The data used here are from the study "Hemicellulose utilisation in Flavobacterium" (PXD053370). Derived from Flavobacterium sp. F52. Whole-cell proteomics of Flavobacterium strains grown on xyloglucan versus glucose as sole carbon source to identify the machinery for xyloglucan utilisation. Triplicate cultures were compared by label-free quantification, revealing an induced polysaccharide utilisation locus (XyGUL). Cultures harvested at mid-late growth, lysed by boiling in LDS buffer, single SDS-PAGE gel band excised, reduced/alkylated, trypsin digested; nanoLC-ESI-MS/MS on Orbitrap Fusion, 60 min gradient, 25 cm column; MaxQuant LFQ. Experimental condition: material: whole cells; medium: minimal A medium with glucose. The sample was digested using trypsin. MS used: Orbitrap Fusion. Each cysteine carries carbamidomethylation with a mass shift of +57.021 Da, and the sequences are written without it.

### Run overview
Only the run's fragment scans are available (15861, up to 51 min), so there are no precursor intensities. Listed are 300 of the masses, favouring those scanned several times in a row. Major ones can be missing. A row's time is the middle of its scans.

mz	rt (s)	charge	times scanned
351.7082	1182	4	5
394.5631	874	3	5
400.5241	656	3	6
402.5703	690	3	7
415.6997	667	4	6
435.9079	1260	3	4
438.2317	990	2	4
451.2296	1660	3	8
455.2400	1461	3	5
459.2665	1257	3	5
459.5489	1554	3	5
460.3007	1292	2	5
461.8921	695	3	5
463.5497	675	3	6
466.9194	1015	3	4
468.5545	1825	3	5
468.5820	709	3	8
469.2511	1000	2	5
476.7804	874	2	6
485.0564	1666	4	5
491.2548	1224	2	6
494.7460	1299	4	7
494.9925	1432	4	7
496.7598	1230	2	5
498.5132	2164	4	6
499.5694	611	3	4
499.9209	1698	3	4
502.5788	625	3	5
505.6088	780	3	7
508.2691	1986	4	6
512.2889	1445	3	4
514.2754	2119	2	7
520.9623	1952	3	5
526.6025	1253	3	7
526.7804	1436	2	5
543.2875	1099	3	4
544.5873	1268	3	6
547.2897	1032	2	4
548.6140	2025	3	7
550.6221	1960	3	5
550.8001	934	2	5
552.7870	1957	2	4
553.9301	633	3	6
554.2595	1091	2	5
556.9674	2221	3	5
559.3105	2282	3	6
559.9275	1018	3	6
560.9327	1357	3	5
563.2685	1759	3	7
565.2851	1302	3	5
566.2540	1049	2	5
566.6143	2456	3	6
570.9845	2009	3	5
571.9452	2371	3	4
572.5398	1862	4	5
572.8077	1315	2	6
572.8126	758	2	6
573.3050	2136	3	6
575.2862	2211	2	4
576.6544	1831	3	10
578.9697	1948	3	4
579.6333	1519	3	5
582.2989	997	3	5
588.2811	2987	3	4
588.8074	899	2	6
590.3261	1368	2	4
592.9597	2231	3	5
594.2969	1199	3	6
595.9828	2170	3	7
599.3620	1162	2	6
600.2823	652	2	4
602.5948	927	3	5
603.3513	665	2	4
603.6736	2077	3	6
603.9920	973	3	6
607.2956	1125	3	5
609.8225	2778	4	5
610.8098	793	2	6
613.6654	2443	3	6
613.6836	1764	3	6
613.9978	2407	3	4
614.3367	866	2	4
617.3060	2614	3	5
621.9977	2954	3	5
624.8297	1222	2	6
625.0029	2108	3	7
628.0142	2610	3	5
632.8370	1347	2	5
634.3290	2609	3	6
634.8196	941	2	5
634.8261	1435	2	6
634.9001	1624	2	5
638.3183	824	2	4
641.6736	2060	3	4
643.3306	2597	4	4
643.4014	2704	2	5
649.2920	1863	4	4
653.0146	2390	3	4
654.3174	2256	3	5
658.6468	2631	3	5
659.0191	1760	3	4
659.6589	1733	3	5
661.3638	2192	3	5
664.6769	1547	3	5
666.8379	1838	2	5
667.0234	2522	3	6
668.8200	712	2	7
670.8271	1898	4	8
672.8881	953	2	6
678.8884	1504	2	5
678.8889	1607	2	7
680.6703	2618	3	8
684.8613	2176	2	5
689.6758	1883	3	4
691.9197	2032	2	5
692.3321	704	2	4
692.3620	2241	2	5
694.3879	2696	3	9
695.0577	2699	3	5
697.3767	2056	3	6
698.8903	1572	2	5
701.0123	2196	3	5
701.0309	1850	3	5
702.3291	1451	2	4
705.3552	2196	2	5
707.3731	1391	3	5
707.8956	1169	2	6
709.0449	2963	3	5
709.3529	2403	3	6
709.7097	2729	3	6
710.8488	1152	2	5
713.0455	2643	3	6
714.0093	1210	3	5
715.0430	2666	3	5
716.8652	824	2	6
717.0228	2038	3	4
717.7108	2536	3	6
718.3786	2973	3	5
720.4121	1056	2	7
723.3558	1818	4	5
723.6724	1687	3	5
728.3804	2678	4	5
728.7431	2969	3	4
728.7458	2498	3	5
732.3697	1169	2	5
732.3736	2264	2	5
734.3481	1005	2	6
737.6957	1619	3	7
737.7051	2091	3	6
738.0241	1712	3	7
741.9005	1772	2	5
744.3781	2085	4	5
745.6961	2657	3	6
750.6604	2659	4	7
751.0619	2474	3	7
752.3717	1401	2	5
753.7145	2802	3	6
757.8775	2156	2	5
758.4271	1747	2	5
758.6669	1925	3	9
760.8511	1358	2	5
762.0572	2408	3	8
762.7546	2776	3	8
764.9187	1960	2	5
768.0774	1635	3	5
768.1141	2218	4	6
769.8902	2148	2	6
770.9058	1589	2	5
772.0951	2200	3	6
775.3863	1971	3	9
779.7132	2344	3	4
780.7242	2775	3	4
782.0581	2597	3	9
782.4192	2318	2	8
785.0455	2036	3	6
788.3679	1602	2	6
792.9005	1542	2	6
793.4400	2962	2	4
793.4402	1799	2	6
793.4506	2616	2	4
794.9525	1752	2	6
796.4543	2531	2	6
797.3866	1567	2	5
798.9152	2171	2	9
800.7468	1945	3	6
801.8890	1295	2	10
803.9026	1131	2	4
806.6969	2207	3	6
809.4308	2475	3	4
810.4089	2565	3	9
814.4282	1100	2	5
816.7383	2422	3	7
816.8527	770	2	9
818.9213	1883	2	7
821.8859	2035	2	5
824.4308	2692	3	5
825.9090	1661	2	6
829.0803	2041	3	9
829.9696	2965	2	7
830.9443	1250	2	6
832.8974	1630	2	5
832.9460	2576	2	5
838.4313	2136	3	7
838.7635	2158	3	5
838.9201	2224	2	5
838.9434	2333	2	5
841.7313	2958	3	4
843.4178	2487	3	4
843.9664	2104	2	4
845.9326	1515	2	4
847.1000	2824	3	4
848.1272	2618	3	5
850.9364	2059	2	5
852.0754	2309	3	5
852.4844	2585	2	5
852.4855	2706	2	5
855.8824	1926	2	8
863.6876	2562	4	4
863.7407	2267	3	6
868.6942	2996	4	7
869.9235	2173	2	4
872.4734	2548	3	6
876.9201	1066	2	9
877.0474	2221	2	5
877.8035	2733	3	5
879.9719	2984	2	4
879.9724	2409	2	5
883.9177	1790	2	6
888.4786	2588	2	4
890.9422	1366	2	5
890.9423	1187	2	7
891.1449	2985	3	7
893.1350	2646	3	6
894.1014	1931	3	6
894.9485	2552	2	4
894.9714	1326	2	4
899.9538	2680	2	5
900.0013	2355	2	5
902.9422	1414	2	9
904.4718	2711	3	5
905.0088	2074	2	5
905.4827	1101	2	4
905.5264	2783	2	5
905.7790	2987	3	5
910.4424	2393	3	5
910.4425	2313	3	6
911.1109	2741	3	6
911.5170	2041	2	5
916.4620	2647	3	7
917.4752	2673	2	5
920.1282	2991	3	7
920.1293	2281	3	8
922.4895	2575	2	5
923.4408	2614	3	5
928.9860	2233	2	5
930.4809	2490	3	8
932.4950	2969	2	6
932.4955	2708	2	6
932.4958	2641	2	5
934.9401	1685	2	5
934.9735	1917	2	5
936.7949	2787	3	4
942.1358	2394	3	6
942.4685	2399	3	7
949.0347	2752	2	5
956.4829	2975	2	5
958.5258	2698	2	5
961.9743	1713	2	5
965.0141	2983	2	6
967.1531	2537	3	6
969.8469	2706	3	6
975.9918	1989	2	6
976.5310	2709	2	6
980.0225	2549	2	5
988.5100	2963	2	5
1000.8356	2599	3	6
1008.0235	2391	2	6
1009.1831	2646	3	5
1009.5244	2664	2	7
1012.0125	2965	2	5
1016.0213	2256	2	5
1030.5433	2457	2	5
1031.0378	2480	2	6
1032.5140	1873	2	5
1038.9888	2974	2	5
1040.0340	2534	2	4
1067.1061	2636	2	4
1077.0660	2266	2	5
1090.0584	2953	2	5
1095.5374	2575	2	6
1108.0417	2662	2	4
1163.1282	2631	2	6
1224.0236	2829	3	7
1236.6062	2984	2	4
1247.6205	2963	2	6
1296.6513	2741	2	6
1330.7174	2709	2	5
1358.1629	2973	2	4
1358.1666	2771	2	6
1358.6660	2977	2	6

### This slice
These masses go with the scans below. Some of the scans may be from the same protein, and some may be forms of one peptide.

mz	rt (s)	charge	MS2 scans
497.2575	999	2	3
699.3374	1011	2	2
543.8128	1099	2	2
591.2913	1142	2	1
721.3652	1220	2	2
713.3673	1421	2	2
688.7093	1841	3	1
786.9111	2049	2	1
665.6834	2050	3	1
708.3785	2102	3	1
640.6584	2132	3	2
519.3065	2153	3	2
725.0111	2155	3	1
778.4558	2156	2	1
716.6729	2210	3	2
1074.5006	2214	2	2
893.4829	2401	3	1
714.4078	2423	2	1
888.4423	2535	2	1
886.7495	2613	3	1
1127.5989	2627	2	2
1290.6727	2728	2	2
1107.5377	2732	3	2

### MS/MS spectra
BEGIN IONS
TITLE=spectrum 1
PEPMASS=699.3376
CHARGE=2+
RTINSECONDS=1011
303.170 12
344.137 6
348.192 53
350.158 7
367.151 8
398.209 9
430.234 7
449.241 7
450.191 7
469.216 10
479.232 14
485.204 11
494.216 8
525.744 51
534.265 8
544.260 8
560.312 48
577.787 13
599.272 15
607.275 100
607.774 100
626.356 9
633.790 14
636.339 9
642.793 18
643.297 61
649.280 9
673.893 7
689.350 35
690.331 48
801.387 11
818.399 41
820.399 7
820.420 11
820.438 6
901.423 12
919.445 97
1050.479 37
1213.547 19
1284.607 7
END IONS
Peptide: LAYMTEEAKEGR (99%)
Protein: 1,4-dihydroxy-2-naphthoyl-CoA synthase (menB, A0A444VYV8, Flavobacterium anhuiense)
Assignments: {"b3": 348.192, "b4": 479.232, "y9++": 525.744, "y5": 560.312, "y10++": 607.275, "y10++ M+1": 607.774, "y11-H2O++": 633.790, "y11++": 642.793, "y6": 689.350, "p-H2O++": 690.331, "y7": 818.399, "y8-H2O": 901.423, "y8": 919.445, "y9": 1050.479, "y10": 1213.547}

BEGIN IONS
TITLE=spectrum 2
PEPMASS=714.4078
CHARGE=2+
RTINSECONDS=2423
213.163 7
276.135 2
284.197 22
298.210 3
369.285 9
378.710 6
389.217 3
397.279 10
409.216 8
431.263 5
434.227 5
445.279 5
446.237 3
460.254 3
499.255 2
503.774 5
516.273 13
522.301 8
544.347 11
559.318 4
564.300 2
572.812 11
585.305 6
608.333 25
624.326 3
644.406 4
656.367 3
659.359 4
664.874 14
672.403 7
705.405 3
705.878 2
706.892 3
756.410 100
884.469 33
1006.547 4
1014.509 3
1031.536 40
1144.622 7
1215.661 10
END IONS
Peptide: VLAIFQPHLFSR (99%)
Protein: UDP-N-acetylmuramate--L-alanine ligase (murC, A0AAC9CXJ0, Flavobacterium anhuiense)
Assignments: {"int FQ": 276.135, "b3": 284.197, "int LAI": 298.210, "a4": 369.285, "y6++": 378.710, "int IFQ": 389.217, "b4": 397.279, "y3": 409.216, "y7-NH3++": 434.227, "int LAIF": 445.279, "int AIFQ": 460.254, "y8++": 516.273, "y4": 522.301, "b5": 544.347, "y9-NH3++": 564.300, "y9++": 572.812, "y10++": 608.333, "a6": 644.406, "y11-NH3++": 656.367, "y5": 659.359, "y11++": 664.874, "b6": 672.403, "p-H2O++": 705.405, "y6": 756.410, "y7": 884.469, "y8-NH3": 1014.509, "y8": 1031.536, "y9": 1144.622, "y10": 1215.661}

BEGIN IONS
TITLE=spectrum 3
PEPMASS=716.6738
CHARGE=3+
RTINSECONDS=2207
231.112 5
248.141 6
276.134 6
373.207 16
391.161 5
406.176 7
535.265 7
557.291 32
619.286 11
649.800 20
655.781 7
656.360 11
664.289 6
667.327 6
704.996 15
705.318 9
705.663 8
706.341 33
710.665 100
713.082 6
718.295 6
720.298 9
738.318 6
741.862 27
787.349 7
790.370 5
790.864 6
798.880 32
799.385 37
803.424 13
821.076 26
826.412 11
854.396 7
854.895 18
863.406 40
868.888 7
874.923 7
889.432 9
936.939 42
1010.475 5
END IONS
Peptide: QFFENALNDEHFVPSPEK (99%)
Assignments: {"a2": 248.141, "b2": 276.134, "y3": 373.207, "int FEN": 391.161, "b3-NH3": 406.176, "y9++": 535.265, "y5": 557.291, "y11++": 649.800, "y6": 656.360, "b11-H2O++": 664.289, "y12++": 706.341, "p-H2O+++": 710.665, "b6-NH3": 720.298, "b12-NH3++": 738.318, "y13++": 741.862, "b13-H2O++": 787.349, "y14-NH3++": 790.370, "y14-NH3++ M+1": 790.864, "y14++": 798.880, "y14++ M+1": 799.385, "y7": 803.424, "y15-H2O++": 854.396, "y15-NH3++": 854.895, "y15++": 863.406, "b16++": 936.939, "y17++": 1010.475}

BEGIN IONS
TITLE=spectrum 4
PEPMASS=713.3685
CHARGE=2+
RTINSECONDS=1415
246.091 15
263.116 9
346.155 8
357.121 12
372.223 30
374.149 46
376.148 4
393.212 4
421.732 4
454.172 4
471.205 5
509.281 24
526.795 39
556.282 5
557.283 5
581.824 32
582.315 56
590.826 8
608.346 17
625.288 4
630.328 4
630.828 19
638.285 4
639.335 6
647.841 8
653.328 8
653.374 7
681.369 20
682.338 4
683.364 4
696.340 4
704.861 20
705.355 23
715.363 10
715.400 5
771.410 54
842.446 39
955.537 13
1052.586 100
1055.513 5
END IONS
Peptide: MNQPLAYVHPGAK (99%)
Protein: Acyl-[acyl-carrier-protein]--UDP-N-acetylglucosamine O-acyltransferase (lpxA_2, A0A1G5FWJ7, Flavobacterium anhuiense)
Assignments: {"b2": 246.091, "a3": 346.155, "b3-NH3": 357.121, "y4": 372.223, "b3": 374.149, "y8++": 421.732, "b4-NH3": 454.172, "b4": 471.205, "y5": 509.281, "y10++": 526.795, "y11-NH3++": 582.315, "y11++": 590.826, "y6": 608.346, "b6-NH3": 638.285, "y12-NH3++": 639.335, "y12++": 647.841, "int PLAYVH": 681.369, "p-NH3++": 704.861, "y7": 771.410, "y8": 842.446, "y9": 955.537, "y10": 1052.586}

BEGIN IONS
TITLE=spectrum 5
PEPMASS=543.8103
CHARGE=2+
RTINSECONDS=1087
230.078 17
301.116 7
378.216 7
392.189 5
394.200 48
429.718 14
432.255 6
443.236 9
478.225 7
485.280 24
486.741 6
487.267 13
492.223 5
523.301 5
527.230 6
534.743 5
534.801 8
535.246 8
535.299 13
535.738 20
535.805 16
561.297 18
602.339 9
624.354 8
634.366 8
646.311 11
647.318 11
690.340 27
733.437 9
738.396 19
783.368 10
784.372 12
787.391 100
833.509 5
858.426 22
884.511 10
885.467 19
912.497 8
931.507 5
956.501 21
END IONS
Peptide: IAFNRPNVR (99%)
Protein: 1,4-dihydroxy-2-naphthoyl-CoA synthase (menB, A0A444VYV8, Flavobacterium anhuiense)
Assignments: {"y6++": 378.216, "y7-NH3++": 443.236, "y4": 485.280, "y8++": 487.267, "p-H2O++": 534.801, "p-NH3++": 535.299, "p-NH3++ M+1": 535.805, "b5": 602.339, "y5-NH3": 624.354, "y6-NH3": 738.396, "y7-NH3": 885.467, "b8": 912.497, "y8-NH3": 956.501}

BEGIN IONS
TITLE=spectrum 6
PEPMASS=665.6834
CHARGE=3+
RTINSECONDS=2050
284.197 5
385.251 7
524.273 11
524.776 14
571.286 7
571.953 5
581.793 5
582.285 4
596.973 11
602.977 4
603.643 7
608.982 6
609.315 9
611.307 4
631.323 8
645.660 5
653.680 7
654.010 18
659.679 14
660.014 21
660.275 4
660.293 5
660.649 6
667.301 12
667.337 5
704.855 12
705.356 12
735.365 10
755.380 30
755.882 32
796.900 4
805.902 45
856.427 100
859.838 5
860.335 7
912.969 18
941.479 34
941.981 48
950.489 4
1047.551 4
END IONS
Peptide: LGITTTFVDPSKPENFTK (99%)
Protein: O-acetylhomoserine/O-acetylserine sulfhydrylase (NU08_1089, A0A444W3F8, Flavobacterium anhuiense)
Assignments: {"b3": 284.197, "y9++": 524.273, "y9++ M+1": 524.776, "y15+++": 571.286, "y10++": 581.793, "y16+++": 608.982, "y16+++ M+1": 609.315, "y11++": 631.323, "p-H2O+++": 659.679, "p-NH3+++": 660.014, "y12++": 704.855, "y12++ M+1": 705.356, "y6": 735.365, "y13++": 755.380, "y13++ M+1": 755.882, "y14-H2O++": 796.900, "y14++": 805.902, "y15++": 856.427, "y16++": 912.969, "y17++": 941.479, "y17++ M+1": 941.981, "y8": 950.489, "y9": 1047.551}

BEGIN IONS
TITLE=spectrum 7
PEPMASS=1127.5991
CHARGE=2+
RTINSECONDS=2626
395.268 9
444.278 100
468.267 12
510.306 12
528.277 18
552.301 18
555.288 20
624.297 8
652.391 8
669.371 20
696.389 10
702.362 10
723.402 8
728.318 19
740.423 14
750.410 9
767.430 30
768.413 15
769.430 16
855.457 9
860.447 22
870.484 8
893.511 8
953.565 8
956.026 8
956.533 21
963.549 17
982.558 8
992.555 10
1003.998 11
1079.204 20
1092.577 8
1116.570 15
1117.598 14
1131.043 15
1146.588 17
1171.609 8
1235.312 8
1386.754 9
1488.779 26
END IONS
Peptide: ASDAPIIVTIGAGDLGEMVPSIK (30%) or ASDAPIIVTIGAGDIGEMVPSIK (30%) or other (40%)
Protein: UDP-N-acetylmuramate--L-alanine ligase (murC, A0AAC9CXJ0, Flavobacterium anhuiense), if the peptide is right
Assignments, assuming the first: {"int APII": 395.268, "y4": 444.278, "b6": 555.288, "b8": 767.430, "y8": 860.447, "b10-H2O": 963.549, "y20-NH3++": 982.558, "y14": 1386.754}

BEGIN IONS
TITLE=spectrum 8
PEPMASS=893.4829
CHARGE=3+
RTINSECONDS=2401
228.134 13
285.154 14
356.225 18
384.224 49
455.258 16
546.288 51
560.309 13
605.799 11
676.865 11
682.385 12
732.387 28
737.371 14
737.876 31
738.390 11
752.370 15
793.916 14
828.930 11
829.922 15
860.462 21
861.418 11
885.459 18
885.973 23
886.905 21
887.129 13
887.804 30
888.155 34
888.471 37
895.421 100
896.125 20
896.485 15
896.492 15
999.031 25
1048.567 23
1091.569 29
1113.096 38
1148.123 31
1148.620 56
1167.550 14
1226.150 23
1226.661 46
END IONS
Peptide: VQGVAQVNIIGGQEREIQVN[Deamidated]LDAVK (60%) or VQGVAQVNIIGGQEREIQ[Deamidated]VNLDAVK (25%) or other (15%)
Protein: Acriflavin resistance protein (NU08_0840, A0A444W2T2, Flavobacterium anhuiense)
Assignments, assuming the first: {"b2": 228.134, "b3": 285.154, "a4": 356.225, "b4": 384.224, "b5": 455.258, "b7": 682.385, "y15++": 828.930, "y24+++": 860.462, "y16++": 885.459, "p-NH3+++": 887.804, "b17++": 896.492, "y18++": 999.031, "y19++": 1048.567, "y21++": 1148.123, "y21++ M+1": 1148.620, "y23++": 1226.150, "y23++ M+1": 1226.661}

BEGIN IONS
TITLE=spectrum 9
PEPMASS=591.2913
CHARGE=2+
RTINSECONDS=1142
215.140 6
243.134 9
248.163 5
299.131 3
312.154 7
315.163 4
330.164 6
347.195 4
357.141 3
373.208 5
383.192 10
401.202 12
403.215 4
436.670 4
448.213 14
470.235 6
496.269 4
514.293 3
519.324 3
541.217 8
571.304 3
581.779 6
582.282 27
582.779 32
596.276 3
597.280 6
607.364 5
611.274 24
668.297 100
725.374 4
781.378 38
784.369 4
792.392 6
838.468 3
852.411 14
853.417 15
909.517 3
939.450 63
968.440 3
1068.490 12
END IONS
Peptide: IESAIGYGESR (99%)
Assignments: {"a2": 215.140, "b2": 243.134, "b3-H2O": 312.154, "b3": 330.164, "a4": 373.208, "b4-H2O": 383.192, "b4": 401.202, "y4": 448.213, "y9++": 470.235, "b5-H2O": 496.269, "b5": 514.293, "b6": 571.304, "p-H2O++": 582.282, "p-NH3++": 582.779, "y5": 611.274, "y6": 668.297, "y7": 781.378, "y8": 852.411, "y8 M+1": 853.417, "y9": 939.450, "y10": 1068.490}

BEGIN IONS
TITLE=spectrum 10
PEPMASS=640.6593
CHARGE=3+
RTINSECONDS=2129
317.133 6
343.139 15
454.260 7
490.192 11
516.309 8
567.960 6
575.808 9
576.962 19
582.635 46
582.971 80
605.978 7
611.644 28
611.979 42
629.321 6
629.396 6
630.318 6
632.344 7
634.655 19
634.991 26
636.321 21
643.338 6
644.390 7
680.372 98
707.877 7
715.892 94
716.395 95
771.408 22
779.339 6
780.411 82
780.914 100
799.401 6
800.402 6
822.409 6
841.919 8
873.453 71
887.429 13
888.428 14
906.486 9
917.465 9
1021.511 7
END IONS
Peptide: SSWEAPLKDFDRPLMK (99%)
Protein: Phosphohistidine phosphatase, SixA (NU08_2726, A0A444VX01, Flavobacterium anhuiense)
Assignments: {"b3-H2O": 343.139, "b4": 490.192, "y14+++": 582.635, "y14+++ M+1": 582.971, "y15+++": 611.644, "y15+++ M+1": 611.979, "p-H2O+++": 634.655, "p-H2O+++ M+1": 634.991, "y5": 644.390, "y11++": 680.372, "y12++": 715.892, "y12++ M+1": 716.395, "y13-H2O++": 771.408, "y13++": 780.411, "y13++ M+1": 780.914, "y14++": 873.453, "b15++": 887.429, "y7": 906.486, "y8": 1021.511}

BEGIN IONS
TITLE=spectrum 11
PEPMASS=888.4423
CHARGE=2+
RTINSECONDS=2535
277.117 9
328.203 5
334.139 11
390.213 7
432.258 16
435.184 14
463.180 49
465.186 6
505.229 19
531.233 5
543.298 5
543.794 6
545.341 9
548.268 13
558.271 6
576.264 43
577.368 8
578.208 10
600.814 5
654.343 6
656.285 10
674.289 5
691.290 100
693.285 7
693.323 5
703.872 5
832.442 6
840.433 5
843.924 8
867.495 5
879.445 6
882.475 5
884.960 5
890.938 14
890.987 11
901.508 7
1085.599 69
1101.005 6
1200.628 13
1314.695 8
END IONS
Peptide: ADFELDPSADAVIWVK (90%)
Assignments: {"int FE": 277.117, "b3": 334.139, "y3": 432.258, "a4": 435.184, "b4": 463.180, "int DFEL": 505.229, "y10++": 543.298, "y4": 545.341, "a5": 548.268, "b5": 576.264, "y11++": 600.814, "b6": 691.290, "y15-H2O++": 843.924, "p-H2O++": 879.445, "y8": 901.508, "y10": 1085.599, "y11": 1200.628}

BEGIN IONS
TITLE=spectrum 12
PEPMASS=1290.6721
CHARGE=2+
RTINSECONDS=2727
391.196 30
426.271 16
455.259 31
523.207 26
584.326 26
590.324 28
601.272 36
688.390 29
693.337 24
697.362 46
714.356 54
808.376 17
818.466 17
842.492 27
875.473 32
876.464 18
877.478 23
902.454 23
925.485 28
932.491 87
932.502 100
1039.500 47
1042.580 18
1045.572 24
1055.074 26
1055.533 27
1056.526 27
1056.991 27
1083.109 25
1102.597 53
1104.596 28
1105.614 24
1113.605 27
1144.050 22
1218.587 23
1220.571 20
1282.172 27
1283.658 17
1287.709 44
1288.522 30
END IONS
Peptide: MNLNQIQNVYFIGIGGIGMSALAR (90%)
Protein: UDP-N-acetylmuramate--L-alanine ligase (murC, A0AAC9CXJ0, Flavobacterium anhuiense)
Assignments: {"int IQNV": 455.259, "b5": 601.272, "b6": 714.356, "y9": 875.473, "y18-NH3++": 925.485, "y10": 932.502, "y11": 1045.572, "b9": 1055.533, "y12": 1102.597, "b10": 1218.587, "p-NH3++": 1282.172}

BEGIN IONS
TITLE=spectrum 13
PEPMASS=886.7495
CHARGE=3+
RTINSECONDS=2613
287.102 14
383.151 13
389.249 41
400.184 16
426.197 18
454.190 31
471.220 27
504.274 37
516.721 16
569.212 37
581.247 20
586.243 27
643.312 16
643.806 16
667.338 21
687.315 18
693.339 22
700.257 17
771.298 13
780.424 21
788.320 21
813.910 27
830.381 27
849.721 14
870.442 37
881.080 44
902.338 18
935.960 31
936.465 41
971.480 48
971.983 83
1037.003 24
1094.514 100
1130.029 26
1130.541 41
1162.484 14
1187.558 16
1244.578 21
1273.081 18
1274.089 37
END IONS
Peptide: unassigned
Seems to contain ions of: LGDNADMAMIELVDFNEIYNGGKK, charge 3, m/z 886.42; its peaks: y4 389.249, b4 400.184, b5 471.220, b6 586.243, b8 788.320

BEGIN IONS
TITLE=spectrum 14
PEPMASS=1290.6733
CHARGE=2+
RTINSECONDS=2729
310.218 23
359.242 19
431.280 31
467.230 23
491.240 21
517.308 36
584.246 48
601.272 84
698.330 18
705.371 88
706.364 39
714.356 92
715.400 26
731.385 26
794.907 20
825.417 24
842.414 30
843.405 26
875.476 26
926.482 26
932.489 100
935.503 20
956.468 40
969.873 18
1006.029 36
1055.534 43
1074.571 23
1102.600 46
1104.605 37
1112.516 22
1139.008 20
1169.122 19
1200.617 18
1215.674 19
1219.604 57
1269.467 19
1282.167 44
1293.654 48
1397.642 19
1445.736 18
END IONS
Same precursor as scan 12 and at about the same time. Recurring here: scan 12's b5, b6, b9, y9, y10 and y12.
Peptide: MNLNQIQNVYFIGIGGIGMSALAR (99%)
Protein: UDP-N-acetylmuramate--L-alanine ligase (murC, A0AAC9CXJ0, Flavobacterium anhuiense)
Assignments: {"y3": 359.242, "y5": 517.308, "b5-NH3": 584.246, "b5": 601.272, "y7": 705.371, "b6": 714.356, "b7": 842.414, "y9": 875.476, "y10": 932.489, "b8": 956.468, "b9": 1055.534, "y12": 1102.600, "y13": 1215.674, "p-NH3++": 1282.167}

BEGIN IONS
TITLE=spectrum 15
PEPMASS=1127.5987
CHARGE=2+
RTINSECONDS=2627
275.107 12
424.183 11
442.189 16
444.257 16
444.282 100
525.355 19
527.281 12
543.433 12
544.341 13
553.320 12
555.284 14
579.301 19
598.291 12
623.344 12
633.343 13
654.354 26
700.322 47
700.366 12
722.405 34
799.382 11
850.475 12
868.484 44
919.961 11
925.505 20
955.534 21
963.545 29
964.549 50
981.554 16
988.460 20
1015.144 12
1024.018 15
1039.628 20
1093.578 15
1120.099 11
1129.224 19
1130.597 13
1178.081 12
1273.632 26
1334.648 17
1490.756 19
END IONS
Peptide: ASDAPIIVTIGAGDLGEMVPSIK (45%) or ASDAPIIVTIGAGDIGEMVPSIK (45%)
Protein: UDP-N-acetylmuramate--L-alanine ligase (murC, A0AAC9CXJ0, Flavobacterium anhuiense)
Assignments, assuming the first: {"b5-H2O": 424.183, "b5": 442.189, "y4": 444.282, "a6": 527.281, "b6": 555.284, "y17++": 850.475, "b9": 868.484, "y19++": 955.534, "b10-H2O": 963.545, "b10": 981.554, "y13": 1273.632}

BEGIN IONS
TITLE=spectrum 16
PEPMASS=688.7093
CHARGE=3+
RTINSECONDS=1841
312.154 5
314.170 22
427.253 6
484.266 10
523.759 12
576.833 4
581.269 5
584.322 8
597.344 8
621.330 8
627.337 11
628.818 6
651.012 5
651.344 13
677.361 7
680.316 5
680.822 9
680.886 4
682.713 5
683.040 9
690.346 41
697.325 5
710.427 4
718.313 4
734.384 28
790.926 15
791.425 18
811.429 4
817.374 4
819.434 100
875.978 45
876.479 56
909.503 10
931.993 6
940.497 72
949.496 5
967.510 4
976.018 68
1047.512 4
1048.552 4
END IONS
Peptide: IAELGLNSDRADVIIHATR (90%)
Protein: Exopolyphosphatase (ppx, A0A1G5KMU2, Flavobacterium anhuiense)
Assignments: {"b3": 314.170, "b4": 427.253, "y4": 484.266, "y16+++": 584.322, "y5": 597.344, "y17+++": 627.337, "y18+++": 651.012, "y12++": 677.361, "p-H2O+++": 682.713, "p-NH3+++": 683.040, "y6": 710.427, "b14++": 734.384, "b15++": 790.926, "b15++ M+1": 791.425, "y15++": 819.434, "y16++": 875.978, "y16++ M+1": 876.479, "y17-NH3++": 931.993, "y17++": 940.497, "y18-NH3++": 967.510, "y18++": 976.018}

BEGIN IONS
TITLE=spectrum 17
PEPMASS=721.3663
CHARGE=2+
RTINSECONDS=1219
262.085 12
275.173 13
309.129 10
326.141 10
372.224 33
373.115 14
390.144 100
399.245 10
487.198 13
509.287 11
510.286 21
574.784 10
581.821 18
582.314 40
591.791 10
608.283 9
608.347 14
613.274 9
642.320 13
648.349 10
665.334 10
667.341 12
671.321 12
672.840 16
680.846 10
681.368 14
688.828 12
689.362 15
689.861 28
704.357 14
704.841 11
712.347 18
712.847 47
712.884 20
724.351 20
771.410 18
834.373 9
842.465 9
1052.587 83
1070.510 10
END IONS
Relative to scan 4, this peptide measures about 16.00 Da heavier. The peaks in common include that scan's y4, y5, y6, y7, y8 and y10. Shifted by that mass: scan 4's b2 to 262.085, b3 to 390.144, b4 to 487.198.
Peptide: M[Oxidation]NQPLAYVHPGAK (99%)
Protein: Acyl-[acyl-carrier-protein]--UDP-N-acetylglucosamine O-acyltransferase (lpxA_2, A0A1G5FWJ7, Flavobacterium anhuiense)
Assignments: {"b2": 262.085, "y3": 275.173, "y4": 372.224, "b3-NH3": 373.115, "b3": 390.144, "b4": 487.198, "y5": 509.287, "y11-NH3++": 582.314, "y6": 608.347, "b6": 671.321, "int PLAYVH": 681.368, "p-NH3++": 712.847, "y7": 771.410, "b7": 834.373, "y8": 842.465, "y10": 1052.587, "b9": 1070.510}

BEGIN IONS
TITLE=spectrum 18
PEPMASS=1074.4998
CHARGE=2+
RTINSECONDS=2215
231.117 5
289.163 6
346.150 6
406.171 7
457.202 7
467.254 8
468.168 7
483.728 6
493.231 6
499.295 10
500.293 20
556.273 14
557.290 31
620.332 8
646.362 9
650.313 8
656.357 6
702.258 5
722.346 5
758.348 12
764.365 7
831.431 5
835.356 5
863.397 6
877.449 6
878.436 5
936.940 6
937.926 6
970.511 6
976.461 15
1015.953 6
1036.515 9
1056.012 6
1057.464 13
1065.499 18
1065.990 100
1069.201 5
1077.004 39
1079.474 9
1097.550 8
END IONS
Same neutral mass as scan 3, in a different charge state and at about the same time. Recurring here: that scan's y5, y6 and y15++.
Peptide: QFFENALNDEHFVPSPEK (90%)
Assignments: {"b3-NH3": 406.171, "y5": 557.290, "y6": 656.357, "y15++": 863.397, "p-H2O++": 1065.499, "p-NH3++": 1065.990, "b9": 1079.474}

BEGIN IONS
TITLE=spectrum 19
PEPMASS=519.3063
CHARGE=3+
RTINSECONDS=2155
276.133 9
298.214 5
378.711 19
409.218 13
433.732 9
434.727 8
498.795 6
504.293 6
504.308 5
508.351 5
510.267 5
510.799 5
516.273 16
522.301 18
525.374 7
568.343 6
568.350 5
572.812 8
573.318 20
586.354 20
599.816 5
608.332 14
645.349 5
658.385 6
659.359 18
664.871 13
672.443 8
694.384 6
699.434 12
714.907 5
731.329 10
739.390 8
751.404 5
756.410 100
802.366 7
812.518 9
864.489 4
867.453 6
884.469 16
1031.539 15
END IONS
Against scan 2, this peptide measures about 128.10 Da heavier. The peaks in common include scan 2's y6, y6++, y7, y8, y8++, y9++, y10++ and y11++. Shifted by that mass: scan 2's b4 to 525.374 (b5 here), b5 to 672.443 (b6 here).
Peptide: KVLAIFQPHLFSR (99%)
Protein: UDP-N-acetylmuramate--L-alanine ligase (murC, A0AAC9CXJ0, Flavobacterium anhuiense)
Assignments: {"int FQ": 276.133, "int LAI": 298.214, "y6++": 378.711, "y3": 409.218, "y7-H2O++": 433.732, "y4-H2O": 504.293, "b5-NH3": 508.351, "y8++": 516.273, "y4": 522.301, "b5": 525.374, "y9++": 572.812, "y10-NH3++": 599.816, "y10++": 608.332, "y5": 659.359, "y11++": 664.871, "b6": 672.443, "y6-NH3": 739.390, "y6": 756.410, "y7": 884.469, "y8": 1031.539}

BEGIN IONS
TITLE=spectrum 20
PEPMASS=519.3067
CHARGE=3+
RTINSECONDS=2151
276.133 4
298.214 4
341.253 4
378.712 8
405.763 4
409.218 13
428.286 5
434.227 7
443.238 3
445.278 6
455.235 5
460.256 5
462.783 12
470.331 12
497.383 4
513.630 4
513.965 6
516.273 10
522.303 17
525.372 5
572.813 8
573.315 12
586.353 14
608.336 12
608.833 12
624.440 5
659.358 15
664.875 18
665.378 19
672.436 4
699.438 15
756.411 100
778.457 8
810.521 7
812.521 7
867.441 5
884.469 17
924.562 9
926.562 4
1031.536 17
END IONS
Same precursor as scan 19 and at about the same time. Recurring here: that scan's y6, y6++, y7, y8, y8++, y9++, y10++ and y11++.
Peptide: KVLAIFQPHLFSR (99%)
Protein: UDP-N-acetylmuramate--L-alanine ligase (murC, A0AAC9CXJ0, Flavobacterium anhuiense)
Assignments: {"int FQ": 276.133, "b3": 341.253, "y6++": 378.712, "y3": 409.218, "y7-NH3++": 434.227, "int LAIF": 445.278, "int AIFQ": 460.256, "p-NH3+++": 513.630, "p-NH3+++ M+1": 513.965, "y8++": 516.273, "y4": 522.303, "b5": 525.372, "y9++": 572.813, "y10++": 608.336, "y10++ M+1": 608.833, "y5": 659.358, "y11++": 664.875, "y11++ M+1": 665.378, "b6": 672.436, "y6": 756.411, "p++": 778.457, "y7-NH3": 867.441, "y7": 884.469, "y8": 1031.536}

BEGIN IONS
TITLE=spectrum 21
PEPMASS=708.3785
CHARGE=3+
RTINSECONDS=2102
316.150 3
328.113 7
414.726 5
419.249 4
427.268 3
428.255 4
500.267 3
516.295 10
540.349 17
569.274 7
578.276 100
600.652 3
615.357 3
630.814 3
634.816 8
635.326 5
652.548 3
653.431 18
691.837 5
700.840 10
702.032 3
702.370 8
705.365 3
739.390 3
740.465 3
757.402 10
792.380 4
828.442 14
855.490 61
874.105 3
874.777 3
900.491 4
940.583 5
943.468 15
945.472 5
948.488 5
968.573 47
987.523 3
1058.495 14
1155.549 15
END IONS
Peptide: KINAILSDLPDDADPPSLTK (99%)
Protein: Acriflavin resistance protein (NU08_0840, A0A444W2T2, Flavobacterium anhuiense)
Assignments: {"int LSD": 316.150, "int PDD": 328.113, "y8++": 414.726, "b8-H2O++": 419.249, "b4": 427.268, "b5": 540.349, "y11-H2O++": 569.274, "y11++": 578.276, "y12++": 634.816, "b6": 653.431, "p-H2O+++": 702.370, "y7-H2O": 739.390, "b7": 740.465, "y7": 757.402, "y15++": 792.380, "y8": 828.442, "b8": 855.490, "a9": 940.583, "y9": 943.468, "b9": 968.573, "y10": 1058.495, "y11": 1155.549}

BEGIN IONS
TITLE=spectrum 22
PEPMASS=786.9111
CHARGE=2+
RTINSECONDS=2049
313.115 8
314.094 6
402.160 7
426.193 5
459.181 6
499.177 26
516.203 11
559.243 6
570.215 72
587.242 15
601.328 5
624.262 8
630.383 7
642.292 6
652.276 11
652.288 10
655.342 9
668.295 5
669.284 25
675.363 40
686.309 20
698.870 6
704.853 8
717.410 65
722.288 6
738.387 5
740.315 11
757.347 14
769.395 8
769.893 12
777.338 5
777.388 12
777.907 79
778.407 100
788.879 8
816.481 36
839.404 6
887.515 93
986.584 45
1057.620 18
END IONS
Peptide: QSDANAVAVSEQLIK (99%)
Protein: Acriflavin resistance protein (NU08_0840, A0A444W2T2, Flavobacterium anhuiense)
Assignments: {"b3-H2O": 313.115, "b3-NH3": 314.094, "b4": 402.160, "b5-NH3": 499.177, "b5": 516.203, "a6": 559.243, "b6-NH3": 570.215, "b6": 587.242, "y5": 630.383, "b7-H2O": 668.295, "b7-NH3": 669.284, "b7": 686.309, "y6": 717.410, "b8-NH3": 740.315, "b8": 757.347, "p-H2O++": 777.907, "p-NH3++": 778.407, "y7": 816.481, "y8": 887.515, "y9": 986.584, "y10": 1057.620}

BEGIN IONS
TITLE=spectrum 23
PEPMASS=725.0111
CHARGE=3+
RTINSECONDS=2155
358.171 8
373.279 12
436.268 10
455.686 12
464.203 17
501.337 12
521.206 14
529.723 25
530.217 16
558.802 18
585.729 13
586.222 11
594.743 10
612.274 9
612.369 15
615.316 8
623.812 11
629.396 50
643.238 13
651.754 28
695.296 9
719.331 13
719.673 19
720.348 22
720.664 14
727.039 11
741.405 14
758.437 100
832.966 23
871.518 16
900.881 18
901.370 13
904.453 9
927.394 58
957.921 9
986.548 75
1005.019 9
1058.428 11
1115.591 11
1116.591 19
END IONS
Peptide: GNCSTEAPLDEQIEAGALGLK (60%) or other (40%)
Assignments: {"y9++": 436.268, "y5": 501.337, "y7-NH3": 612.369, "y7": 629.396, "y8-NH3": 741.405, "y8": 758.437, "y9": 871.518}

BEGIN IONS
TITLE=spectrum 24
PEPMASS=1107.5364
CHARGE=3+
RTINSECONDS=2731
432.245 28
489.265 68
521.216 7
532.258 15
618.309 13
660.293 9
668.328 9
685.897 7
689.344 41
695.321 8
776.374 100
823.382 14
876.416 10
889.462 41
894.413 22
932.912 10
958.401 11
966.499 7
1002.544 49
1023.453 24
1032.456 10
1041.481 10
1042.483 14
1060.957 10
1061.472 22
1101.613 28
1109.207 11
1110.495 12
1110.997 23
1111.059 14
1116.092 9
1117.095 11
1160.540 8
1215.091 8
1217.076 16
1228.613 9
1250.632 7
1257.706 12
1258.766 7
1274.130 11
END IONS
Peptide: TTSELYQAFYDAQEDTSIGVVLLSAEGPSTK (99%)
Protein: 1,4-dihydroxy-2-naphthoyl-CoA synthase (menB, A0A444VYV8, Flavobacterium anhuiense)
Assignments: {"y4": 432.245, "y5": 489.265, "b5": 532.258, "y6": 618.309, "y14++": 685.897, "y7": 689.344, "b6": 695.321, "y8": 776.374, "b7": 823.382, "b8-H2O": 876.416, "y9": 889.462, "b8": 894.413, "y10": 1002.544, "b9": 1041.481, "y11": 1101.613, "y13": 1257.706}

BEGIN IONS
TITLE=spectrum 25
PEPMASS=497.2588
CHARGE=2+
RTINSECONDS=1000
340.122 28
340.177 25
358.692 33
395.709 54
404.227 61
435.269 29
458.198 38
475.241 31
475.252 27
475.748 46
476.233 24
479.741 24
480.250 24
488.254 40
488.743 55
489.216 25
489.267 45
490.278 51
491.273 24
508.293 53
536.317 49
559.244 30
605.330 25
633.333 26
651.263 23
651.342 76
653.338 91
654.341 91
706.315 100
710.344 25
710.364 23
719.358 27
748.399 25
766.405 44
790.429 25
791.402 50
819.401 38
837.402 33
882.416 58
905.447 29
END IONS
Peptide: ADRDTFLR (99%)
Assignments: {"y6-NH3++": 395.709, "y6++": 404.227, "y3": 435.269, "b4": 458.198, "p-H2O++": 488.254, "p-NH3++": 488.743, "y4": 536.317, "b5": 559.244, "y5-H2O": 633.333, "y5": 651.342, "b6": 706.315, "y6-NH3": 790.429, "a7": 791.402, "b7": 819.401, "y7-NH3": 905.447}

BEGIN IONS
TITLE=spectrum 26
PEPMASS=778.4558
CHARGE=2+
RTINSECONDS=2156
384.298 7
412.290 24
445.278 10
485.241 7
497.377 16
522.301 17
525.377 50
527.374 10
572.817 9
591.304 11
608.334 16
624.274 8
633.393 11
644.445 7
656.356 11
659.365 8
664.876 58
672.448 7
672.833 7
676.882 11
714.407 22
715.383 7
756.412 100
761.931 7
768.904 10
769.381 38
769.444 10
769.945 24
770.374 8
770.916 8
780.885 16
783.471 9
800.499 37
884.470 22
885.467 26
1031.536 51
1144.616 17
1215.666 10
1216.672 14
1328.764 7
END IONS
Same neutral mass as scan 19, at another charge and at about the same time. Recurring here: that scan's y4, y5, y6, y7, y8, y9++, y10++ and y11++.
Peptide: KVLAIFQPHLFSR (99%)
Protein: UDP-N-acetylmuramate--L-alanine ligase (murC, A0AAC9CXJ0, Flavobacterium anhuiense)
Assignments: {"a4": 384.298, "b4": 412.290, "int LAIF": 445.278, "a5": 497.377, "y4": 522.301, "b5": 525.377, "y9++": 572.817, "y10++": 608.334, "a6": 644.445, "y11-NH3++": 656.356, "y5": 659.365, "y11++": 664.876, "b6": 672.448, "y12++": 714.407, "y6": 756.412, "p-H2O++": 769.444, "p-NH3++": 769.945, "b7-NH3": 783.471, "b7": 800.499, "y7": 884.470, "y8": 1031.536, "y9": 1144.616, "y10": 1215.666, "y10 M+1": 1216.672, "y11": 1328.764}

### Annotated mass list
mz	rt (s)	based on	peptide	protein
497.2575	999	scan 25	ADRDTFLR	-
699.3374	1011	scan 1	LAYMTEEAKEGR	menB
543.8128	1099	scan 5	IAFNRPNVR	menB
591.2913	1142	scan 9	IESAIGYGESR	-
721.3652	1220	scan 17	M[Oxidation]NQPLAYVHPGAK	Acyl-[acyl-carrier-protein]--UDP-N-acetylglucosamine O-acyltransferase (A0A1G5FWJ7)
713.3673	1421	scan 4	MNQPLAYVHPGAK	Acyl-[acyl-carrier-protein]--UDP-N-acetylglucosamine O-acyltransferase (A0A1G5FWJ7)
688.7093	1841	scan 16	IAELGLNSDRADVIIHATR	ppx
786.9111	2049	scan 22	QSDANAVAVSEQLIK	Acriflavin resistance protein (A0A444W2T2)
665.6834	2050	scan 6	LGITTTFVDPSKPENFTK	O-acetylhomoserine/O-acetylserine sulfhydrylase (A0A444W3F8)
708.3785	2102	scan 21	KINAILSDLPDDADPPSLTK	Acriflavin resistance protein (A0A444W2T2)
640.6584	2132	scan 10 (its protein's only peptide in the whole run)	SSWEAPLKDFDRPLMK	Phosphohistidine phosphatase, SixA (A0A444VX01) (rests on one peptide)
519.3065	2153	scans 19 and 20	KVLAIFQPHLFSR	murC
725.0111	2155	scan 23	GNCSTEAPLDEQIEAGALGLK (uncertain)	-
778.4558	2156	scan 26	KVLAIFQPHLFSR	murC
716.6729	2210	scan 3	QFFENALNDEHFVPSPEK	-
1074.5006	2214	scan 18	QFFENALNDEHFVPSPEK	-
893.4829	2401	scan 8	VQGVAQVNIIGGQEREIQVN[Deamidated]LDAVK (site uncertain)	Acriflavin resistance protein (A0A444W2T2)
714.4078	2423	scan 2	VLAIFQPHLFSR	murC
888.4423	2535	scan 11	ADFELDPSADAVIWVK	-
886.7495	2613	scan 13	unknown	-
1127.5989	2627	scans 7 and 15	ASDAPIIVTIGAGDLGEMVPSIK (I or L uncertain)	murC
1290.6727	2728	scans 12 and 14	MNLNQIQNVYFIGIGGIGMSALAR	murC
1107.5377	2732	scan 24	TTSELYQAFYDAQEDTSIGVVLLSAEGPSTK	menB

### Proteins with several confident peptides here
- Scans 1, 5 and 24: 3 peptides of 1,4-dihydroxy-2-naphthoyl-CoA synthase (menB, A0A444VYV8, Flavobacterium anhuiense). These scans cover residues 23-31, 38-68 and 248-259 of its 277 residues.
- Scans 2, 12, 14, 15, 19, 20 and 26: 4 peptides of UDP-N-acetylmuramate--L-alanine ligase (murC, A0AAC9CXJ0, Flavobacterium anhuiense). These scans cover residues 1-24, 346-358 and 420-442 of its 449 residues. Scan 7 may belong here too.
- Scans 8, 21 and 22: 3 peptides of Acriflavin resistance protein (NU08_0840, A0A444W2T2, Flavobacterium anhuiense). These scans cover residues 111-130, 167-191 and 286-300 of its 1058 residues.